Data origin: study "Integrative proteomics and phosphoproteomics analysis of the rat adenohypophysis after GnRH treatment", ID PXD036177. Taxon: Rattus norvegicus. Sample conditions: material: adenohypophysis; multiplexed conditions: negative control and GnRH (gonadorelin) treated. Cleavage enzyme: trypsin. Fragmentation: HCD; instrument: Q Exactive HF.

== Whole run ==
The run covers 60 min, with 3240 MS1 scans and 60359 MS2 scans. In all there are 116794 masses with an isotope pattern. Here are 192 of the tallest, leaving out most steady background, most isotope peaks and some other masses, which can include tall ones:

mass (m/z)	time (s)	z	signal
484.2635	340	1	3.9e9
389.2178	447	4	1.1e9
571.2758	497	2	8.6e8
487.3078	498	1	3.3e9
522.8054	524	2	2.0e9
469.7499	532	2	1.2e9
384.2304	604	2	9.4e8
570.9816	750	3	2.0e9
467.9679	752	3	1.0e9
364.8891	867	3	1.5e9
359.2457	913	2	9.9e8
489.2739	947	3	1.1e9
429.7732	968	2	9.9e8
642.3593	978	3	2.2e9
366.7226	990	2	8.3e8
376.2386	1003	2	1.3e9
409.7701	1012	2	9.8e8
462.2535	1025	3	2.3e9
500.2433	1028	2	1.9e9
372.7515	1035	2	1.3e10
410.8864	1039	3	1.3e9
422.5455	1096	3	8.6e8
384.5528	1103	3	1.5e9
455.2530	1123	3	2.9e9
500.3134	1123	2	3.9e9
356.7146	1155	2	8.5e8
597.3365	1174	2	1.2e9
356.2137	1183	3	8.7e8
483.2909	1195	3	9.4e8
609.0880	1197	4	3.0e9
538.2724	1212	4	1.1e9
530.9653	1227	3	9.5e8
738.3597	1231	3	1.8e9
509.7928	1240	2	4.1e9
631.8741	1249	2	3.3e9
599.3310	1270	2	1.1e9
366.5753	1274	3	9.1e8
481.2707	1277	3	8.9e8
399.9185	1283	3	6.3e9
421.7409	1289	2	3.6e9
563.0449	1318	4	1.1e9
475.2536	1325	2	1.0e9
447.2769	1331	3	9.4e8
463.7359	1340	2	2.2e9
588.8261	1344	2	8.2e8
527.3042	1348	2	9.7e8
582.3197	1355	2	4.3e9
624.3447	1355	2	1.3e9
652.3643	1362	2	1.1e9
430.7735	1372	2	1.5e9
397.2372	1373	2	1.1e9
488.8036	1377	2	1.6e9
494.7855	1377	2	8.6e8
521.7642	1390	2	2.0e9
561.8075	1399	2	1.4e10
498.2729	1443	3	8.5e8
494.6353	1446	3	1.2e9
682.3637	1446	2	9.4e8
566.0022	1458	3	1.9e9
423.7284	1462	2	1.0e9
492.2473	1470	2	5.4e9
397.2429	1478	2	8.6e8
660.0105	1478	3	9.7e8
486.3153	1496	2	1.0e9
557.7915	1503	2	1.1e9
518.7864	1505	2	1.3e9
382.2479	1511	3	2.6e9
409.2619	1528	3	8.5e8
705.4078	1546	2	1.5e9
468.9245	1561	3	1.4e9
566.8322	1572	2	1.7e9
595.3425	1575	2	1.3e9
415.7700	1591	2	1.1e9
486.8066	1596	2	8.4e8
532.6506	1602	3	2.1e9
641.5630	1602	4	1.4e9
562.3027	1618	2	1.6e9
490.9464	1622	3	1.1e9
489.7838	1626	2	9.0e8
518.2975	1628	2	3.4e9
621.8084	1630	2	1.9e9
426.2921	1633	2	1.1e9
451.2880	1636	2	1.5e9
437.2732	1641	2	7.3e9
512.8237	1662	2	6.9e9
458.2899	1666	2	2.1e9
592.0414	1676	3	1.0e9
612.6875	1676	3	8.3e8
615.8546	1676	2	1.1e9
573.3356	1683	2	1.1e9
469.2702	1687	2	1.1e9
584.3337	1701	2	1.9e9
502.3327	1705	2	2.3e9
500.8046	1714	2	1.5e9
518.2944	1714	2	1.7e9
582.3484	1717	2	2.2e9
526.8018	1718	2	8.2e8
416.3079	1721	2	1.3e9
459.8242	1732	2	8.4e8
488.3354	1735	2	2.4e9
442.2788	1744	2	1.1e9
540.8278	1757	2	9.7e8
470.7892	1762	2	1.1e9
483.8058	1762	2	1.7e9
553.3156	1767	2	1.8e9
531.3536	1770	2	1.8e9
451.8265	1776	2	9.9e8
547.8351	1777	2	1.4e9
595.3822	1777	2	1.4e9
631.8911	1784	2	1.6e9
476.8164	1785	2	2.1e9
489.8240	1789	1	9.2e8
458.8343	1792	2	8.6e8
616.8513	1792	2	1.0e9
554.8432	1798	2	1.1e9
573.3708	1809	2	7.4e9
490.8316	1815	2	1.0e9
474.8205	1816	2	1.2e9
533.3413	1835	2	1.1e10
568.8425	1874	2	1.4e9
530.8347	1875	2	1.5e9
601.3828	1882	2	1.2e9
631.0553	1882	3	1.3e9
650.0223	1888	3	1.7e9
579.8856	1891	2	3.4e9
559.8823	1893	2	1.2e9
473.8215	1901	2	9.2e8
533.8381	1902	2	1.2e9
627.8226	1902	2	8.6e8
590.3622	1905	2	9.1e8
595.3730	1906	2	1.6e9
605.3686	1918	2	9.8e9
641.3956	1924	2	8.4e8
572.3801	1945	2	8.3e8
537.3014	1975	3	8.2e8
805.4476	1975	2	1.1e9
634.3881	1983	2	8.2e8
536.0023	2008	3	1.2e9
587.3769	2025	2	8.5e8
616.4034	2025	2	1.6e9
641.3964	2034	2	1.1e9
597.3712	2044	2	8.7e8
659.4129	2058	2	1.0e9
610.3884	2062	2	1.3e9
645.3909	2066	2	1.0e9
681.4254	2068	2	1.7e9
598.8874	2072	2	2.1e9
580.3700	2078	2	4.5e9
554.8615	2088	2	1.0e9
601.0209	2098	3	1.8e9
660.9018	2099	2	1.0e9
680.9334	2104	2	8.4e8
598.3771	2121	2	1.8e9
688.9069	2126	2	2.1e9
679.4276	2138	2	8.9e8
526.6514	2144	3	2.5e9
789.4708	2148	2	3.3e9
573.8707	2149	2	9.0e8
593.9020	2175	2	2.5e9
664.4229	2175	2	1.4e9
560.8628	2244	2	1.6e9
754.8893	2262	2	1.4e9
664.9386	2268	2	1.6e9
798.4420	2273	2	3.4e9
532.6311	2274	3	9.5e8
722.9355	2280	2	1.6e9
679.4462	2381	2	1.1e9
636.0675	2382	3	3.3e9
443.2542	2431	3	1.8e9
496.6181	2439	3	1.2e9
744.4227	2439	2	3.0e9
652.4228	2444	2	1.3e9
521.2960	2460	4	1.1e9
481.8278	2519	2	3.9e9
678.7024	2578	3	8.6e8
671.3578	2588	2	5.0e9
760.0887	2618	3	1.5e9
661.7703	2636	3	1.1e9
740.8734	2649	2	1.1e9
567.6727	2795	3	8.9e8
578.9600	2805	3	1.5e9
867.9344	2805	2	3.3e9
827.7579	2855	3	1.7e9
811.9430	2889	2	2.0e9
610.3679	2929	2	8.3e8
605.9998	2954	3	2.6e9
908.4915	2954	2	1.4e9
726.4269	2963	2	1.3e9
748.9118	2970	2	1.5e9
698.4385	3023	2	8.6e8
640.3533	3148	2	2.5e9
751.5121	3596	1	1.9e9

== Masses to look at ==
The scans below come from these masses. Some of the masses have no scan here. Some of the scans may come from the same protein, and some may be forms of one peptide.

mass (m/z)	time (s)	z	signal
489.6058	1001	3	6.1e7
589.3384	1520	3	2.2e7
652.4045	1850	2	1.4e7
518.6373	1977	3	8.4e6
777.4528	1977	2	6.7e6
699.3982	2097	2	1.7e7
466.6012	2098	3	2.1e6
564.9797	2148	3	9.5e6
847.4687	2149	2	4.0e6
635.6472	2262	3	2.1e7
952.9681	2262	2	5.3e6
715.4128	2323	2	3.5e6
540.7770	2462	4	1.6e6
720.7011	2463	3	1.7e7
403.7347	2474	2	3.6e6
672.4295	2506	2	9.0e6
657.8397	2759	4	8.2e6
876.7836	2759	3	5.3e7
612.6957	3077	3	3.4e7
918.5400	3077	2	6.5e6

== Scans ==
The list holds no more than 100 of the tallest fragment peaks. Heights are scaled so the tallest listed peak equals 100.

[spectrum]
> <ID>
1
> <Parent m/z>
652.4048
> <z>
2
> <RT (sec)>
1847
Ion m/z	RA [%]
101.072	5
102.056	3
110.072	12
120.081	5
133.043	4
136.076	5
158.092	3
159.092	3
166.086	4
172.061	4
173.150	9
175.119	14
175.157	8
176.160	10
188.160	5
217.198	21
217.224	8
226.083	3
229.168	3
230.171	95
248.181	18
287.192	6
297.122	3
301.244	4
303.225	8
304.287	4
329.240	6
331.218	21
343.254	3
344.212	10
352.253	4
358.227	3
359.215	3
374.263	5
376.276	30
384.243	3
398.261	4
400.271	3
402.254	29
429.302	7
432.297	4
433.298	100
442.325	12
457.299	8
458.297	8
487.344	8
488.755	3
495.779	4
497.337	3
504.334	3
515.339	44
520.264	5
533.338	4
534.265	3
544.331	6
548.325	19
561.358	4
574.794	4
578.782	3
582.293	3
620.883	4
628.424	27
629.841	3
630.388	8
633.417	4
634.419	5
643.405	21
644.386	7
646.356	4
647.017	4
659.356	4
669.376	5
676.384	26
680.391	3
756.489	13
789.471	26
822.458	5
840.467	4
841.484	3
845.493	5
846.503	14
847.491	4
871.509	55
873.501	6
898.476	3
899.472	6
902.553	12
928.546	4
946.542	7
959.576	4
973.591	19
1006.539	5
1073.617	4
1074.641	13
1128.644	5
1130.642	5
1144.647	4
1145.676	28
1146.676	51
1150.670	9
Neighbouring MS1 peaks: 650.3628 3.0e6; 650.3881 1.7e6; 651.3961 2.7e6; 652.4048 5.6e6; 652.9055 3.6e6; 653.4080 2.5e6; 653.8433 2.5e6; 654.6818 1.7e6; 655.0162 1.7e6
Match: [TMT6plex]-TALLQDGK[TMT6plex]
Match probability: 99%
Annotation: 433.298 = y2; 230.171 = intact tag; 871.509 = b6; 515.339 = b3; 376.276 = y1; 402.254 = b2; 628.424 = b4; 789.471 = y5; 676.384 = y4; 331.218 = b1; 643.405 = precursor-H2O 2+; 548.325 = y3; 973.591 = y7; 756.489 = b5; 902.553 = y6; 487.344 = a3; 303.225 = a1; 101.072 = immonium Q; 374.263 = a2; 659.356 = y4-NH3; 384.243 = b2-H2O

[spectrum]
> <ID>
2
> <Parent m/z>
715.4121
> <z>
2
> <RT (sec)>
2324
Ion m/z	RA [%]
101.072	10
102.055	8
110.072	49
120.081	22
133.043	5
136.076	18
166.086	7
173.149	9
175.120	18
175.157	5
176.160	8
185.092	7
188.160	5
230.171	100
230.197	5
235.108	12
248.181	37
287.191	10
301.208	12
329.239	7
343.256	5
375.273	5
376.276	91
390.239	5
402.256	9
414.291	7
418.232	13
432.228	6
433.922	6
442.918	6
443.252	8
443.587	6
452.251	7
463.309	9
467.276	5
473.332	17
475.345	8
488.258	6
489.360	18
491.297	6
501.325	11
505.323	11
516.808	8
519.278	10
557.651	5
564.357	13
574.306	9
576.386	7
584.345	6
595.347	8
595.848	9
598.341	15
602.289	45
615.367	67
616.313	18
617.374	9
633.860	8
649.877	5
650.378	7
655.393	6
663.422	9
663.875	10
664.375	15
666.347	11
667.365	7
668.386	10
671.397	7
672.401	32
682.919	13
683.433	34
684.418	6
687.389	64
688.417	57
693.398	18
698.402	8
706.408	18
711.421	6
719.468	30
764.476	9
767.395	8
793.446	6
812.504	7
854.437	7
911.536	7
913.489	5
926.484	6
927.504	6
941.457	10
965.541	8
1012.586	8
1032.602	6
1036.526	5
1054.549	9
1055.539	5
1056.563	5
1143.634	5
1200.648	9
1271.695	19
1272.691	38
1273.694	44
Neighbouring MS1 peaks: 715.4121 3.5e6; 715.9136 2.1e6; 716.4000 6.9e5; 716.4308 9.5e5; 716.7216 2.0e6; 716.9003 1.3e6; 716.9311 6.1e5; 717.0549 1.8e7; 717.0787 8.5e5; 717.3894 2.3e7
Match: [TMT6plex]-GMTFTSSIK[TMT6plex]
Match probability: 99%
Annotation: 230.171 = intact tag; 376.276 = y1; 120.081 = immonium F; 706.408 = precursor-H2O 2+; 489.360 = y2; 418.232 = b2; 666.347 = b4; 941.457 = b7; 519.278 = b3; 287.191 = b1; 764.476 = y5; 1054.549 = b8; 663.422 = y4; 1012.586 = y7; 767.395 = b5; 911.536 = y6; 576.386 = y3; 854.437 = b6; 390.239 = a2; 1036.526 = b8-H2O; 1143.634 = y8

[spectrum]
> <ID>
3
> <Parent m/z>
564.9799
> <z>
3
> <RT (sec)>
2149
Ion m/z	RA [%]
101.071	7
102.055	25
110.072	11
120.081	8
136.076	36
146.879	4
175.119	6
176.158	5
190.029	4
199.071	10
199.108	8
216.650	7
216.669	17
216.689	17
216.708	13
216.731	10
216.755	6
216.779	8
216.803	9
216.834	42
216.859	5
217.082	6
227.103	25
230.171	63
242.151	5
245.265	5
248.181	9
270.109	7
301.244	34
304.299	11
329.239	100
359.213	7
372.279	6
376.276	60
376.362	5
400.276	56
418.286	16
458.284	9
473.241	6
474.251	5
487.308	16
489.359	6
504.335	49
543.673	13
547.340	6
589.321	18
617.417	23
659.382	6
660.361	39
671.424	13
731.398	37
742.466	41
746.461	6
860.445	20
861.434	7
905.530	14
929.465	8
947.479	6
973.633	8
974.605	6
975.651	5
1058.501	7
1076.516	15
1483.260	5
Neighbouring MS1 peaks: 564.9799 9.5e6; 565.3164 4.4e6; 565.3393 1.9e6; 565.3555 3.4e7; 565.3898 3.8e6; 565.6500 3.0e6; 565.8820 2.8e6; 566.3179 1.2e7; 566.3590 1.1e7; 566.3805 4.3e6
Match: [TMT6plex]-EVMAAESELQK[TMT6plex]
Match probability: 99%
Annotation: 230.171 = intact tag; 376.276 = y1; 504.335 = y2; 660.361 = b4; 731.398 = b5; 102.055 = immonium E; 617.417 = y3; 860.445 = b6; 589.321 = b3; 487.308 = y2-NH3; 1076.516 = b8; 458.284 = b2; 929.465 = b7-H2O; 359.213 = b1; 101.071 = immonium Q; 1058.501 = b8-H2O; 746.461 = y4; 947.479 = b7

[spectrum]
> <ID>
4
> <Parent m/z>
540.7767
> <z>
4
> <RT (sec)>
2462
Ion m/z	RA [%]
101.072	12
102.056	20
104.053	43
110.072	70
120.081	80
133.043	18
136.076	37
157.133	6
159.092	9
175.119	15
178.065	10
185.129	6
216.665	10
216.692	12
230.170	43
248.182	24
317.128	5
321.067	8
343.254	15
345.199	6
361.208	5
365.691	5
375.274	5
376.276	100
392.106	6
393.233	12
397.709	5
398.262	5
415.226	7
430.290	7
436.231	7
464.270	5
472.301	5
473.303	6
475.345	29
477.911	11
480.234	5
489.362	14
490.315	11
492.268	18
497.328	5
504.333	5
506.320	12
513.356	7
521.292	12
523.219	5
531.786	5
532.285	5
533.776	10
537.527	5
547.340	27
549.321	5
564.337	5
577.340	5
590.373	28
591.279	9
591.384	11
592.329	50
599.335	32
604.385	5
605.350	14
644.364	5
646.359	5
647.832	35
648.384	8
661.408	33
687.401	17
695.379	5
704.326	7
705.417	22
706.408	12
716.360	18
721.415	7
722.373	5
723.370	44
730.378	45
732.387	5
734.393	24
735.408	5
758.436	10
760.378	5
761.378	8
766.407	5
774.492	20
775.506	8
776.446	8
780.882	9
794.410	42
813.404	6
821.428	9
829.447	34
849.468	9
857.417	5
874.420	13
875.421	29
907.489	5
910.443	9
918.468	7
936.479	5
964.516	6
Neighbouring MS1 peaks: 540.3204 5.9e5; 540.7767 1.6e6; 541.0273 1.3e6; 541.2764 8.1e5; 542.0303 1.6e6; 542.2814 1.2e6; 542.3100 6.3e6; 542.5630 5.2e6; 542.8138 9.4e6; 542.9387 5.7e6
Match: [TMT6plex]-YGAAMALGVC[Carbamidomethyl]C[Carbamidomethyl]AGTGNK[TMT6plex] as its M+1 isotope
Match probability: 99%
Annotation: 376.276 = y1; 592.329 = b4; 723.370 = b5; 104.053 = immonium M; 230.170 = intact tag; 794.410 = b6; 136.076 = immonium Y; 875.421 = y16-NH3 2+; 547.340 = y3; 705.417 = y5; 133.043 = immonium C(cam); 687.401 = y5-H2O; 521.292 = b3; 393.233 = b1; 490.315 = y2; 758.436 = y6-H2O; 648.384 = y4; 776.446 = y6; 918.468 = y7-H2O; 964.516 = b8; 392.106 = int(C[Carbamidomethyl]C[Carbamidomethyl]A); 766.407 = a6; 936.479 = y7; 317.128 = int(GVC[Carbamidomethyl]); 907.489 = b7; 564.337 = a4; 695.379 = a5

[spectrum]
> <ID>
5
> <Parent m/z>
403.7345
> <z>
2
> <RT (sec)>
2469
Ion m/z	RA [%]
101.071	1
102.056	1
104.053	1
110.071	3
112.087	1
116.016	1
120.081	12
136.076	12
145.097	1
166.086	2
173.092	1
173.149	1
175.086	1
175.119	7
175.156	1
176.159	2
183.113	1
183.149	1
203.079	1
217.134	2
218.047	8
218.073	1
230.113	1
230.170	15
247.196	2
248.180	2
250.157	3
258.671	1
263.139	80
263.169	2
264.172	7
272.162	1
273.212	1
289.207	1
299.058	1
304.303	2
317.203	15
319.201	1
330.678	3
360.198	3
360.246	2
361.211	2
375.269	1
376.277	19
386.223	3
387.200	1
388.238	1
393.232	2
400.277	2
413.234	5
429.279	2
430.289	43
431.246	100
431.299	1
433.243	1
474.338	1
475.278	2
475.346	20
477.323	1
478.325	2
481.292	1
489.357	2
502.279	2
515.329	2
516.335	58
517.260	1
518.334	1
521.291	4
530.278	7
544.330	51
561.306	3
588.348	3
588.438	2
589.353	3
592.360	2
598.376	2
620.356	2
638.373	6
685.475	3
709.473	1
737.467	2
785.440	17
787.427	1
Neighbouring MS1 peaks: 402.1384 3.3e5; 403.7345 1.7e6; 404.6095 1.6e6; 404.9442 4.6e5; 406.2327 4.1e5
Match: unassigned

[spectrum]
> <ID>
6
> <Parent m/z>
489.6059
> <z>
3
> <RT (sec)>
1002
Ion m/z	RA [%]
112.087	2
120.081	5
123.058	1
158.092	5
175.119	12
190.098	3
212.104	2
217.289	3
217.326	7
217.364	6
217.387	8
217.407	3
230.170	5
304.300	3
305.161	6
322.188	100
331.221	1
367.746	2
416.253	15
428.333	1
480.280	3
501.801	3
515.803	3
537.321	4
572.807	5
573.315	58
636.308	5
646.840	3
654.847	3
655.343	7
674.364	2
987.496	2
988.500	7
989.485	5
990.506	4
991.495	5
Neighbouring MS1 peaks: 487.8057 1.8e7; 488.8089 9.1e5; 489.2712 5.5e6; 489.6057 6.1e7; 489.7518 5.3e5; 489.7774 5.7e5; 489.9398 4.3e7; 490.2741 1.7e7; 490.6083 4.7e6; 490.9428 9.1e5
Match: [TMT6plex]-EK[TMT6plex]DQADFR
Match probability: 75%
Annotation: 322.188 = y2; 573.315 = b6 2+; 416.253 = b3 2+; 175.119 = y1; 305.161 = y2-NH3; 636.308 = y5; 120.081 = immonium F; 230.170 = intact tag; 158.092 = y1-NH3; 515.803 = b5 2+; 646.840 = b7 2+; 480.280 = b4 2+; 112.087 = immonium R-NH3; 331.221 = a1

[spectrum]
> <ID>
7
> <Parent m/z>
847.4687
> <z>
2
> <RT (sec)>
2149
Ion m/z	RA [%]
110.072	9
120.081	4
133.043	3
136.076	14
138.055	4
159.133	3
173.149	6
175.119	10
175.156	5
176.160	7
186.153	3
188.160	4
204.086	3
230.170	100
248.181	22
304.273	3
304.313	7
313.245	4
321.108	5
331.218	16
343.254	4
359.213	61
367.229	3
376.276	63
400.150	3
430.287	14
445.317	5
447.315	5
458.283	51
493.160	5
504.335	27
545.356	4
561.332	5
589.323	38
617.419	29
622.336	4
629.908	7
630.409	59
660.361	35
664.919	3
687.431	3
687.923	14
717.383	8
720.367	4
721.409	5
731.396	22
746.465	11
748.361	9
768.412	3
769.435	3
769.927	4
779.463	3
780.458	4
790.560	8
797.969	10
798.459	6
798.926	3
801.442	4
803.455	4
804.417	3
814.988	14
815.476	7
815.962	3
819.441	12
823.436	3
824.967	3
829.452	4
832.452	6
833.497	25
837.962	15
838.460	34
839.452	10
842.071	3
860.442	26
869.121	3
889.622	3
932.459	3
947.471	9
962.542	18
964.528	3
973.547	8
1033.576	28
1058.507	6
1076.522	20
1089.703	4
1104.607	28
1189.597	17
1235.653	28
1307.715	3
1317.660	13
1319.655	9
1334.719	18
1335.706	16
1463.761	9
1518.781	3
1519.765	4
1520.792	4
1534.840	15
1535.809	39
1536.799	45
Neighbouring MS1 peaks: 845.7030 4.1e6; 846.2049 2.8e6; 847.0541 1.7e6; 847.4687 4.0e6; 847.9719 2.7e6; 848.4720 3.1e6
Match: [TMT6plex]-EVMAAESELQK[TMT6plex] as its M+1 isotope
Match probability: 99%
Annotation: 230.170 = intact tag; 376.276 = y1; 359.213 = b1; 458.283 = b2; 589.323 = b3; 660.361 = b4; 838.460 = precursor-NH3 2+; 617.419 = y3; 1104.607 = y8; 1033.576 = y7; 1235.653 = y9; 504.335 = y2; 860.442 = b6; 833.497 = y5; 731.396 = b5; 1076.522 = b8; 962.542 = y6; 1334.719 = y10; 1189.597 = b9; 331.218 = a1; 837.962 = precursor-H2O 2+; 430.287 = a2; 1317.660 = b10; 746.465 = y4; 947.471 = b7; 815.476 = y5-H2O; 1058.507 = b8-H2O; 561.332 = a3

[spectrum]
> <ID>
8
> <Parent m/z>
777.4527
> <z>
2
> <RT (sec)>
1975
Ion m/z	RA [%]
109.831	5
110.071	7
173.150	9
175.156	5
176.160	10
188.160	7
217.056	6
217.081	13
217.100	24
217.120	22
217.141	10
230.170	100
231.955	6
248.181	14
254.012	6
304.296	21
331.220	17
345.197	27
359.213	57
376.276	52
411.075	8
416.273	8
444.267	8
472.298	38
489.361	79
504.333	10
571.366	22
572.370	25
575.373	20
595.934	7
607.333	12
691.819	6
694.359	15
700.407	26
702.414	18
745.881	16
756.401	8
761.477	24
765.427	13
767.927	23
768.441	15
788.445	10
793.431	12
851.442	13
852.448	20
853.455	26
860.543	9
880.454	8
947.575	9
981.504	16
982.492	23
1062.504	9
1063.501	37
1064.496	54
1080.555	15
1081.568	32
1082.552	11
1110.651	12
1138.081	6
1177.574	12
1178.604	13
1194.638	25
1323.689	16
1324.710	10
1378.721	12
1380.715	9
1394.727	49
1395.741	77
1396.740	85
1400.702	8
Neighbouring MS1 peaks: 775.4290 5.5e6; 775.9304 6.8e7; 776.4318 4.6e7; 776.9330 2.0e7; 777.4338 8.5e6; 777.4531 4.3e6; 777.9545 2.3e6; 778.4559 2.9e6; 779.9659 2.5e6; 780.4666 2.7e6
Match: [TMT6plex]-DVYSVSVAQK[TMT6plex]
Match probability: 99%
Annotation: 230.170 = intact tag; 376.276 = y1; 345.197 = b1; 761.477 = y5; 575.373 = y3; 768.441 = precursor-H2O 2+; 694.359 = b4; 1110.651 = y8; 607.333 = b3; 793.431 = b5; 504.333 = y2; 947.575 = y7; 860.543 = y6; 880.454 = b6; 416.273 = a2; 444.267 = b2

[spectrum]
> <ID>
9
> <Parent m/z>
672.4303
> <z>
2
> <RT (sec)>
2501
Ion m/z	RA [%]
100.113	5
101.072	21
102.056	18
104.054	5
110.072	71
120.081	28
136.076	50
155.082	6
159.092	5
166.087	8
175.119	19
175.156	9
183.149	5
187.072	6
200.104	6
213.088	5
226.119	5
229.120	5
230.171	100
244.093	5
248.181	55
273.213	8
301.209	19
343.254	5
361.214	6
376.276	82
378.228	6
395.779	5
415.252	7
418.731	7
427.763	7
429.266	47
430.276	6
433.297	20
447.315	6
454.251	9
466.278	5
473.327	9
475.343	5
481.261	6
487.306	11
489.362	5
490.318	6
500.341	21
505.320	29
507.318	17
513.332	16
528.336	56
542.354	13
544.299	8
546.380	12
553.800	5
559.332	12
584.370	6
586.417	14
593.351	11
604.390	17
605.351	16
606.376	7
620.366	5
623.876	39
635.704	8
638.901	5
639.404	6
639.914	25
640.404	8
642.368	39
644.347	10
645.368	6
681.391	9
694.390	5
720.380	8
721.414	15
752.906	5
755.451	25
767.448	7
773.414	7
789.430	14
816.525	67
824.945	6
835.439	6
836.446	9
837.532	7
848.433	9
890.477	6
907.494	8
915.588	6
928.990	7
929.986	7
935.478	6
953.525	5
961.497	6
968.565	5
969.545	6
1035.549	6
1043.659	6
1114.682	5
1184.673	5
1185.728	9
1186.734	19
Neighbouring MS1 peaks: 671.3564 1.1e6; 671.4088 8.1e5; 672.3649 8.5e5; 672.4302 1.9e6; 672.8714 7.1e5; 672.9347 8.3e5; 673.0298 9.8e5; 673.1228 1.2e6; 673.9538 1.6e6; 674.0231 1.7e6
Match: [TMT6plex]-AQVPLVMK[TMT6plex]
Match probability: 98%
Annotation: 230.171 = intact tag; 376.276 = y1; 816.525 = y5; 528.336 = b3; 429.266 = b2; 101.072 = immonium Q; 500.341 = a3; 301.209 = b1; 507.318 = y2; 273.213 = a1; 606.376 = y3; 837.532 = b6; 1043.659 = y7; 915.588 = y6; 968.565 = b7; 104.054 = immonium M

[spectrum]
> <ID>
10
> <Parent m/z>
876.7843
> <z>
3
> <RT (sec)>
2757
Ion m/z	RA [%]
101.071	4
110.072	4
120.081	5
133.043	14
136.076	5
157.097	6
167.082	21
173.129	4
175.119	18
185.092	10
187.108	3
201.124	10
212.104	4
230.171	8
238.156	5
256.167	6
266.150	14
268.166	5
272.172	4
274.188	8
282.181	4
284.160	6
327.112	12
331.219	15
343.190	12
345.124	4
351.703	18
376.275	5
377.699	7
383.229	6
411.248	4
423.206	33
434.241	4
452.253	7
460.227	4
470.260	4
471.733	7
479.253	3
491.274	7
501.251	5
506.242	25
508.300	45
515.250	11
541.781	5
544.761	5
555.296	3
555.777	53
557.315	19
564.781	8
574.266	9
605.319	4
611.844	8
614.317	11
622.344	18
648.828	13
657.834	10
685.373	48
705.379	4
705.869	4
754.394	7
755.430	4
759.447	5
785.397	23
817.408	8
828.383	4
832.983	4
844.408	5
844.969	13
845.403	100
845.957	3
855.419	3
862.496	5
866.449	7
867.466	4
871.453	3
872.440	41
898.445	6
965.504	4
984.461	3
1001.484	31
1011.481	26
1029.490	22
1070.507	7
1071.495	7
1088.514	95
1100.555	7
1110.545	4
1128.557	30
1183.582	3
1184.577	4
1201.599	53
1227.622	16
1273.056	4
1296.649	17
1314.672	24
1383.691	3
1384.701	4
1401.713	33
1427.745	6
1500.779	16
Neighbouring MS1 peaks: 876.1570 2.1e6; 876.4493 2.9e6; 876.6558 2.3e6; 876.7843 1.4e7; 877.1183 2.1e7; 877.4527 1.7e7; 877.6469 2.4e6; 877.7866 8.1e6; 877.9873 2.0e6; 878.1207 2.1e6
Match: [TMT6plex]-TPEQC[Carbamidomethyl]PSVVSLLSESYNPHVR
Match probability: 99%
Annotation: 845.403 = b5; 1088.514 = y9; 1201.599 = y10; 685.373 = b4; 508.300 = y4; 872.440 = y7; 1401.713 = y12; 1001.484 = y8; 1128.557 = b8; 1011.481 = b7-H2O; 1314.672 = precursor 2+; 1029.490 = b7; 167.082 = int(PS-H2O); 557.315 = b3; 175.119 = y1; 622.344 = y5; 1296.649 = b10-H2O; 1500.779 = y13; 1227.622 = b9; 331.219 = b1; 133.043 = immonium C(cam); 266.150 = int(PSV-H2O); 327.112 = int(C[Carbamidomethyl]PS-H2O); 201.124 = int(SL); 185.092 = int(PS); 817.408 = a5; 230.171 = intact tag; 274.188 = y2; 1071.495 = y9-NH3; 1070.507 = y9-H2O; 491.274 = y4-NH3; 383.229 = int(PSVV); 1427.745 = b11; 284.160 = int(PSV); 157.097 = int(PS-CO); 544.761 = y9 2+; 136.076 = immonium Y; 605.319 = y5-NH3; 1110.545 = b8-H2O; 173.129 = int(SL-CO); 101.071 = immonium Q; 828.383 = b5-NH3; 470.260 = int(PSVVS); 411.248 = y3; 1384.701 = y12-NH3; 1184.577 = y10-NH3; 110.072 = immonium H; 212.104 = int(NP); 345.124 = int(C[Carbamidomethyl]PS); 187.108 = int(SV); 1183.582 = y10-H2O; 984.461 = y8-NH3; 855.419 = y7-NH3

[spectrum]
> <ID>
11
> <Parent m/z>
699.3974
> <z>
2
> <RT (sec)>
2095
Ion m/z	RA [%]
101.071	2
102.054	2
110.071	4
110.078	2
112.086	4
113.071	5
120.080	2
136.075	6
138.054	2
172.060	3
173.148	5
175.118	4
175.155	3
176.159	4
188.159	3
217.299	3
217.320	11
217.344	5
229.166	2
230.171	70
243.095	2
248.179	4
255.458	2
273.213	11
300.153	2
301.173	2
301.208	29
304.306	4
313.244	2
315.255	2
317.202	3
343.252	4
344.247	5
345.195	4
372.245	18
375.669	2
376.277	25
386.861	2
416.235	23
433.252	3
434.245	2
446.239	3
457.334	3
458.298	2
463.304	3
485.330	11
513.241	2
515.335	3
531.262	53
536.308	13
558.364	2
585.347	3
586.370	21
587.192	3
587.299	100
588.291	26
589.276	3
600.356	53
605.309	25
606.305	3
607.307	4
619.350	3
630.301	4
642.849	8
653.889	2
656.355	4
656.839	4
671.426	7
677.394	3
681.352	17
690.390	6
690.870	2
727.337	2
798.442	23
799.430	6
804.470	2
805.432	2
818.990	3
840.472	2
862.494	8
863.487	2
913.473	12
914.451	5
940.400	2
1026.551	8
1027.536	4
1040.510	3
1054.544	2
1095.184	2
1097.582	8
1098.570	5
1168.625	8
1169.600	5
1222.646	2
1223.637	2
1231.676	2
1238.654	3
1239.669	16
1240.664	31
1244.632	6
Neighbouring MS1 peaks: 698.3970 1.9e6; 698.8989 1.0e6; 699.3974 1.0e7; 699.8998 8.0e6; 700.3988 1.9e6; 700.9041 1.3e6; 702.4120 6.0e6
Match: [TMT6plex]-AALDVYC[Carbamidomethyl]K[TMT6plex]
Match probability: 99%
Annotation: 230.171 = intact tag; 600.356 = b4; 301.208 = b1; 376.277 = y1; 798.442 = y4; 372.245 = b2; 536.308 = y2; 913.473 = y5; 273.213 = a1; 485.330 = b3; 862.494 = b6; 1026.551 = y6; 1097.582 = y7; 136.075 = immonium Y; 690.390 = precursor-H2O 2+; 344.247 = a2; 457.334 = a3

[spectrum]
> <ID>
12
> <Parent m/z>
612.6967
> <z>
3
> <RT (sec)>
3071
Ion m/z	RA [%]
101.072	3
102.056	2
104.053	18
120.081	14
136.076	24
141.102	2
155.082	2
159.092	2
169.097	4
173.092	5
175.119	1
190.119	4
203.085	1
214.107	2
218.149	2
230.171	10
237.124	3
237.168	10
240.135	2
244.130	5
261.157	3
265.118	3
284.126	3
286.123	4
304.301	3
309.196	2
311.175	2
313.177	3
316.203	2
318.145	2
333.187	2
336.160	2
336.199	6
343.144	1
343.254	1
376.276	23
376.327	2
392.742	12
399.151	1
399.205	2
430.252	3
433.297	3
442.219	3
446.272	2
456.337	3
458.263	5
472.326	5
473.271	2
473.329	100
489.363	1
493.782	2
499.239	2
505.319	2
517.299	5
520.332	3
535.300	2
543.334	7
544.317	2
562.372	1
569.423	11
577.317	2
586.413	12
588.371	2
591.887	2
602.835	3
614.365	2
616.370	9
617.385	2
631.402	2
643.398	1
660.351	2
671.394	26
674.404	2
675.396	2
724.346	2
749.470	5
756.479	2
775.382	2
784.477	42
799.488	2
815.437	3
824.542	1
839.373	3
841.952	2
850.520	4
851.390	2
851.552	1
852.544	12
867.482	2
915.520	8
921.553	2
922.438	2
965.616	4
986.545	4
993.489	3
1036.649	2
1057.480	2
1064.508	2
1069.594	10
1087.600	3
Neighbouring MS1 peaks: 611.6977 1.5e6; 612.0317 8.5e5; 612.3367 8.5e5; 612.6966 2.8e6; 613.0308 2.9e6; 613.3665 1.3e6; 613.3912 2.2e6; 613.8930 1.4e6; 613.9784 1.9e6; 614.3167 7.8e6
Match: [TMT6plex]-EALQLMATYLPK[TMT6plex]
Match probability: 99%
Annotation: 473.329 = y2; 784.477 = b5; 671.394 = b4; 136.076 = immonium Y; 376.276 = y1; 104.053 = immonium M; 586.413 = y3; 1069.594 = b8-H2O; 230.171 = intact tag; 237.168 = y2 2+; 915.520 = b6; 543.334 = b3; 173.092 = int(AT); 749.470 = y4; 986.545 = b7; 850.520 = y5; 430.252 = b2; 237.124 = int(TY-CO); 101.072 = immonium Q; 1087.600 = b8; 265.118 = int(TY); 155.082 = int(AT-H2O); 921.553 = y6; 102.056 = immonium E; 756.479 = a5; 203.085 = int(MA); 643.398 = a4

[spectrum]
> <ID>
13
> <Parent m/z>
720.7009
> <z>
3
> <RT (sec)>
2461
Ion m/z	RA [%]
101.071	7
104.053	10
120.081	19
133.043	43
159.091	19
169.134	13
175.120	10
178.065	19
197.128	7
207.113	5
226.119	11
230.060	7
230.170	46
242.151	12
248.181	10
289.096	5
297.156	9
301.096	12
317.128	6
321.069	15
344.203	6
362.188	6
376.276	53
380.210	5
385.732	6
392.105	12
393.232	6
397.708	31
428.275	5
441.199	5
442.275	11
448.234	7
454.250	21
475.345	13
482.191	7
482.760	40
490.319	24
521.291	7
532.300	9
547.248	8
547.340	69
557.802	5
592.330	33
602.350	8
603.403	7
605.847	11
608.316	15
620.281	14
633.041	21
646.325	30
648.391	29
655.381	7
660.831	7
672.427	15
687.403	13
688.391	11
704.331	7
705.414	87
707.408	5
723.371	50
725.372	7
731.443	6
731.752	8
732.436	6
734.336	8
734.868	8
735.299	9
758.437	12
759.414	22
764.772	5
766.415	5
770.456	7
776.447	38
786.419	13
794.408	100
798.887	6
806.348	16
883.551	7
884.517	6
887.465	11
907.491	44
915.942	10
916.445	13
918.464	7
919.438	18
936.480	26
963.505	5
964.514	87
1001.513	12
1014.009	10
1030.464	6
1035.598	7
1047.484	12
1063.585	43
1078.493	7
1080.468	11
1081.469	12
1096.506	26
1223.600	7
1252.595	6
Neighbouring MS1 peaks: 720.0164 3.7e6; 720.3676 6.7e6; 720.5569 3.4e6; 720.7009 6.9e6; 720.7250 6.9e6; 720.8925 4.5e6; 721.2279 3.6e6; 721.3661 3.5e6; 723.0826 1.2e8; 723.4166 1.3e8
Match: [TMT6plex]-YGAAMALGVC[Carbamidomethyl]C[Carbamidomethyl]AGTGNK[TMT6plex] as its M+1 isotope
Match probability: 99%
Annotation: 794.408 = b6; 705.414 = y5; 964.514 = b8; 547.340 = y3; 376.276 = y1; 723.371 = b5; 230.170 = intact tag; 907.491 = b7; 133.043 = immonium C(cam); 1063.585 = b9; 776.447 = y6; 592.330 = b4; 648.391 = y4; 1096.506 = y8; 936.480 = y7; 490.319 = y2; 759.414 = y6-NH3; 321.069 = int(C[Carbamidomethyl]C[Carbamidomethyl]); 687.403 = y5-H2O; 242.151 = int(ALG); 392.105 = int(C[Carbamidomethyl]C[Carbamidomethyl]A); 758.437 = y6-H2O; 688.391 = y5-NH3; 104.053 = immonium M; 1078.493 = y8-H2O; 521.291 = b3; 1223.600 = b10; 918.464 = y7-H2O; 317.128 = int(GVC[Carbamidomethyl]); 1252.595 = y10; 393.232 = b1; 344.203 = y5-H2O 2+; 289.096 = int(C[Carbamidomethyl]AG); 380.210 = y6-NH3 2+; 766.415 = a6

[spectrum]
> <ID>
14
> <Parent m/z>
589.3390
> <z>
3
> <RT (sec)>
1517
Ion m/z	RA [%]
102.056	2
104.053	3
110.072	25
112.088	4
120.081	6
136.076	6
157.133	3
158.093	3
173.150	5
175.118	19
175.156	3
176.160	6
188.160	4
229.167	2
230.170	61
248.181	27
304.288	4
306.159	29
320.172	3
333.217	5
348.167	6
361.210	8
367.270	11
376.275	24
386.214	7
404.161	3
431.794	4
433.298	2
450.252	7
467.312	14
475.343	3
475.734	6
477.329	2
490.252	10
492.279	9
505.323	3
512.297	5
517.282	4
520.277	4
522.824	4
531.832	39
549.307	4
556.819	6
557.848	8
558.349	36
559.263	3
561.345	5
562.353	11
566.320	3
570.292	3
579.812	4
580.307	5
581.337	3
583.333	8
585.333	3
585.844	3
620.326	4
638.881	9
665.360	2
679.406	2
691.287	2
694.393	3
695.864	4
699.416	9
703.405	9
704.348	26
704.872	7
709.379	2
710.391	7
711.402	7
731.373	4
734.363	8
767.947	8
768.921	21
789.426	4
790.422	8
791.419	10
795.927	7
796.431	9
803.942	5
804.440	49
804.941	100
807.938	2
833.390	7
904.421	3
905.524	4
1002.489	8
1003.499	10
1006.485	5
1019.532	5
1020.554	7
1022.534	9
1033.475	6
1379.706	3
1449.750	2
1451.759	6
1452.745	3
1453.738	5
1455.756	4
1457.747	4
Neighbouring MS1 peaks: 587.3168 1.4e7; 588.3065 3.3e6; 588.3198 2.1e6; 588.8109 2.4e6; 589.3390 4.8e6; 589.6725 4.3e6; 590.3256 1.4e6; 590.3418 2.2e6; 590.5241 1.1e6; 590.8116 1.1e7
Match: [TMT6plex]-MEVDEAEK[TMT6plex]K[TMT6plex]
Match probability: 99%
Annotation: 230.170 = intact tag; 531.832 = y5 2+; 704.348 = b4; 376.275 = y1; 467.312 = y4 2+; 367.270 = y2 2+; 490.252 = b2; 703.405 = y8 2+; 638.881 = y7 2+; 361.210 = b1; 583.333 = precursor-H2O 3+; 833.390 = b5; 1033.475 = b7; 333.217 = a1; 522.824 = y5-H2O 2+; 695.864 = b8 2+; 431.794 = y3 2+; 104.053 = immonium M; 694.393 = y8-H2O 2+; 904.421 = b6; 102.056 = immonium E

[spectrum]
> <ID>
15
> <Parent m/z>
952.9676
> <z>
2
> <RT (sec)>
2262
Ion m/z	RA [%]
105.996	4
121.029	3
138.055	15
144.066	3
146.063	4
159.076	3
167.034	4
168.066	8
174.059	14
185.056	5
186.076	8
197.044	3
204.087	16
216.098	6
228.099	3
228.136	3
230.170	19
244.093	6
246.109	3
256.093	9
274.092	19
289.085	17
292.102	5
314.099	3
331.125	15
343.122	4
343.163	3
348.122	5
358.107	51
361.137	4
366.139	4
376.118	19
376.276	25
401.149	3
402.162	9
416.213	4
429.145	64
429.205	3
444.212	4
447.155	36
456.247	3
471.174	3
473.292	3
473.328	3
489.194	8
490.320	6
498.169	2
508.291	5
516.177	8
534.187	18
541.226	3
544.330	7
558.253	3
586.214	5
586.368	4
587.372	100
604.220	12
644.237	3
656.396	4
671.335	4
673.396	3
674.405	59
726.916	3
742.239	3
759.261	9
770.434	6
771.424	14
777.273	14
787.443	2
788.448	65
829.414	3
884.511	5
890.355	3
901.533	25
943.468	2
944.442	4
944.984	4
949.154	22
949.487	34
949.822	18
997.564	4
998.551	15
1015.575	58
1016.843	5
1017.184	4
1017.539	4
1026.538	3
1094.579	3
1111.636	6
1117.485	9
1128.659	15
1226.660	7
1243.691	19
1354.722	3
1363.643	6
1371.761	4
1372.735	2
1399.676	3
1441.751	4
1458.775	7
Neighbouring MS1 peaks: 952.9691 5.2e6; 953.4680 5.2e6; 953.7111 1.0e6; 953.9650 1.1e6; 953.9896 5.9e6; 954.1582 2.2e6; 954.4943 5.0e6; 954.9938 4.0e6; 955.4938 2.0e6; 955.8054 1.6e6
Match: [Acetyl]-MDSASQDINLNSPNK[TMT6plex]
Match probability: 99%
Annotation: 587.372 = y3; 788.448 = y5; 429.145 = b4-H2O; 674.405 = y4; 1015.575 = y7; 358.107 = b3-H2O; 447.155 = b4; 901.533 = y6; 376.276 = y1; 376.118 = b3; 1243.691 = y9; 230.170 = intact tag; 534.187 = b5; 289.085 = b2; 1128.659 = y8; 331.125 = int(SQD); 998.551 = y7-NH3; 777.273 = b7; 771.424 = y5-NH3; 174.059 = b1; 759.261 = b7-H2O; 1117.485 = b10; 402.162 = int(ASQD); 516.177 = b5-H2O; 1226.660 = y9-NH3; 1458.775 = y11; 490.320 = y2; 244.093 = int(QD); 216.098 = int(SQ); 1111.636 = y8-NH3; 770.434 = y5-H2O; 348.122 = a3; 884.511 = y6-NH3; 508.291 = y7 2+; 1441.751 = y11-NH3; 656.396 = y4-H2O; 444.212 = int(SQDI); 361.137 = int(DSAS); 146.063 = a1; 997.564 = y7-H2O; 1354.722 = y10-NH3; 473.292 = y2-NH3; 644.237 = b6-H2O; 890.355 = b8; 228.136 = int(IN); 228.099 = int(SAS-H2O); 246.109 = int(SAS); 159.076 = int(SA); 343.163 = int(DIN); 456.247 = int(DINL)

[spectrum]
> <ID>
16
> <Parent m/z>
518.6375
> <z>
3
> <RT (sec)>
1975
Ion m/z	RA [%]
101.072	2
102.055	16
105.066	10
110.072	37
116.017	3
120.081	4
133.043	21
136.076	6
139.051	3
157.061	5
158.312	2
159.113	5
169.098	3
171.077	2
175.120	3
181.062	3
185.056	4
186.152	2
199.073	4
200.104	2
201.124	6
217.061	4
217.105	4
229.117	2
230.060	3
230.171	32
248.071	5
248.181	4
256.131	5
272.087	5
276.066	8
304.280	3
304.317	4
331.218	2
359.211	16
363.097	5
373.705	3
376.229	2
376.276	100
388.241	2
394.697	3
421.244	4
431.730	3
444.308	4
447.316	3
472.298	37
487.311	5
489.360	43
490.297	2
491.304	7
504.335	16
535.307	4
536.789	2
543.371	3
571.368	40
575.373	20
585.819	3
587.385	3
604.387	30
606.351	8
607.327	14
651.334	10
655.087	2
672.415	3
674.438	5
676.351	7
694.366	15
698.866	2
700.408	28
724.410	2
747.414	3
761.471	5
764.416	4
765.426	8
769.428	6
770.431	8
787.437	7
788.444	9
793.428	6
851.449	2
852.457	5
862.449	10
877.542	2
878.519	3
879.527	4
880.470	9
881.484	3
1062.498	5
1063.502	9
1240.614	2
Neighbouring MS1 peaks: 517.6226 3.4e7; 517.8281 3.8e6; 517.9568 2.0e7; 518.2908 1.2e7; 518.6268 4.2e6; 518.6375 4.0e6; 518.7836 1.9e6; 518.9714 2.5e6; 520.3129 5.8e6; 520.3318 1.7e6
The same neutral mass as scan 8, at another charge and at about the same time. Shared peaks include that scan's b3, b4, b5, b6, y1, y2, y3 and y5.
Match: [TMT6plex]-DVYSVSVAQK[TMT6plex]
Match probability: 99%
Annotation: 376.276 = y1; 230.171 = intact tag; 575.373 = y3; 504.335 = y2; 694.366 = b4; 607.327 = b3; 862.449 = b6-H2O; 880.470 = b6; 676.351 = b4-H2O; 136.076 = immonium Y; 793.428 = b5; 487.311 = y2-NH3; 761.471 = y5; 674.438 = y4; 101.072 = immonium Q
Likely co-fragmented peptide: [TMT6plex]-EIVESC[Carbamidomethyl]DLK[TMT6plex], charge 3, m/z 517.62; its peaks: 472.298 = b2; 489.360 = y2; 571.368 = b3; 604.387 = y3; 700.408 = b4; 764.416 = y4; 787.437 = b5; 851.449 = y5; 1062.498 = b7

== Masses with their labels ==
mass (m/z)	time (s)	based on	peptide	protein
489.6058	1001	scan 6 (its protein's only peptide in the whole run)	[TMT6plex]-EK[TMT6plex]DQADFR (uncertain)	Fubp3, if the peptide is right (rests on one peptide)
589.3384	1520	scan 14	[TMT6plex]-MEVDEAEK[TMT6plex]K[TMT6plex]	Psmd1
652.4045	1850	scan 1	[TMT6plex]-TALLQDGK[TMT6plex]	Dpcd
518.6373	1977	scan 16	[TMT6plex]-DVYSVSVAQK[TMT6plex]	Dpcd
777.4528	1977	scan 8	[TMT6plex]-DVYSVSVAQK[TMT6plex]	Dpcd
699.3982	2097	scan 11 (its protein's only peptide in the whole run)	[TMT6plex]-AALDVYC[Carbamidomethyl]K[TMT6plex]	Anapc2 (rests on one peptide)
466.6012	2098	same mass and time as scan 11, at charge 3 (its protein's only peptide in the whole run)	[TMT6plex]-AALDVYC[Carbamidomethyl]K[TMT6plex]	Anapc2 (rests on one peptide)
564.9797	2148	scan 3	[TMT6plex]-EVMAAESELQK[TMT6plex]	Dpcd
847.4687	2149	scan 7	[TMT6plex]-EVMAAESELQK[TMT6plex] as its M+1 isotope	Dpcd
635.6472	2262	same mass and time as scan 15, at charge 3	[Acetyl]-MDSASQDINLNSPNK[TMT6plex]	Tpd52l2
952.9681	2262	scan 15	[Acetyl]-MDSASQDINLNSPNK[TMT6plex]	Tpd52l2
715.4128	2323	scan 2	[TMT6plex]-GMTFTSSIK[TMT6plex]	Itih2
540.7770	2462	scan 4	[TMT6plex]-YGAAMALGVC[Carbamidomethyl]C[Carbamidomethyl]AGTGNK[TMT6plex] as its M+1 isotope	Psmd1
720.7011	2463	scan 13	[TMT6plex]-YGAAMALGVC[Carbamidomethyl]C[Carbamidomethyl]AGTGNK[TMT6plex] as its M+1 isotope	Psmd1
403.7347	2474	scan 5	unassigned	-
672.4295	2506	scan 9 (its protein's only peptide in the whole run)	[TMT6plex]-AQVPLVMK[TMT6plex]	Cand2 (rests on one peptide)
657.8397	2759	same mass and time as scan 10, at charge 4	[TMT6plex]-TPEQC[Carbamidomethyl]PSVVSLLSESYNPHVR	Psmd1
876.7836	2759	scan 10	[TMT6plex]-TPEQC[Carbamidomethyl]PSVVSLLSESYNPHVR	Psmd1
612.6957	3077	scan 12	[TMT6plex]-EALQLMATYLPK[TMT6plex]	Psmd1
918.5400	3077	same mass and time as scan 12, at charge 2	[TMT6plex]-EALQLMATYLPK[TMT6plex]	Psmd1

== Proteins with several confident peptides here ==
- Scans 1, 3, 7, 8 and 16: 3 peptides of Protein DPCD (Dpcd, Q6AYM4). These scans cover residues 16-23, 114-123 and 175-185 of its 203 residues.
- Scans 4, 10, 12, 13 and 14: 4 peptides of 26S proteasome non-ATPase regulatory subunit 1 (Psmd1, O88761). These scans cover residues 418-429, 629-666 and 854-862 of its 953 residues.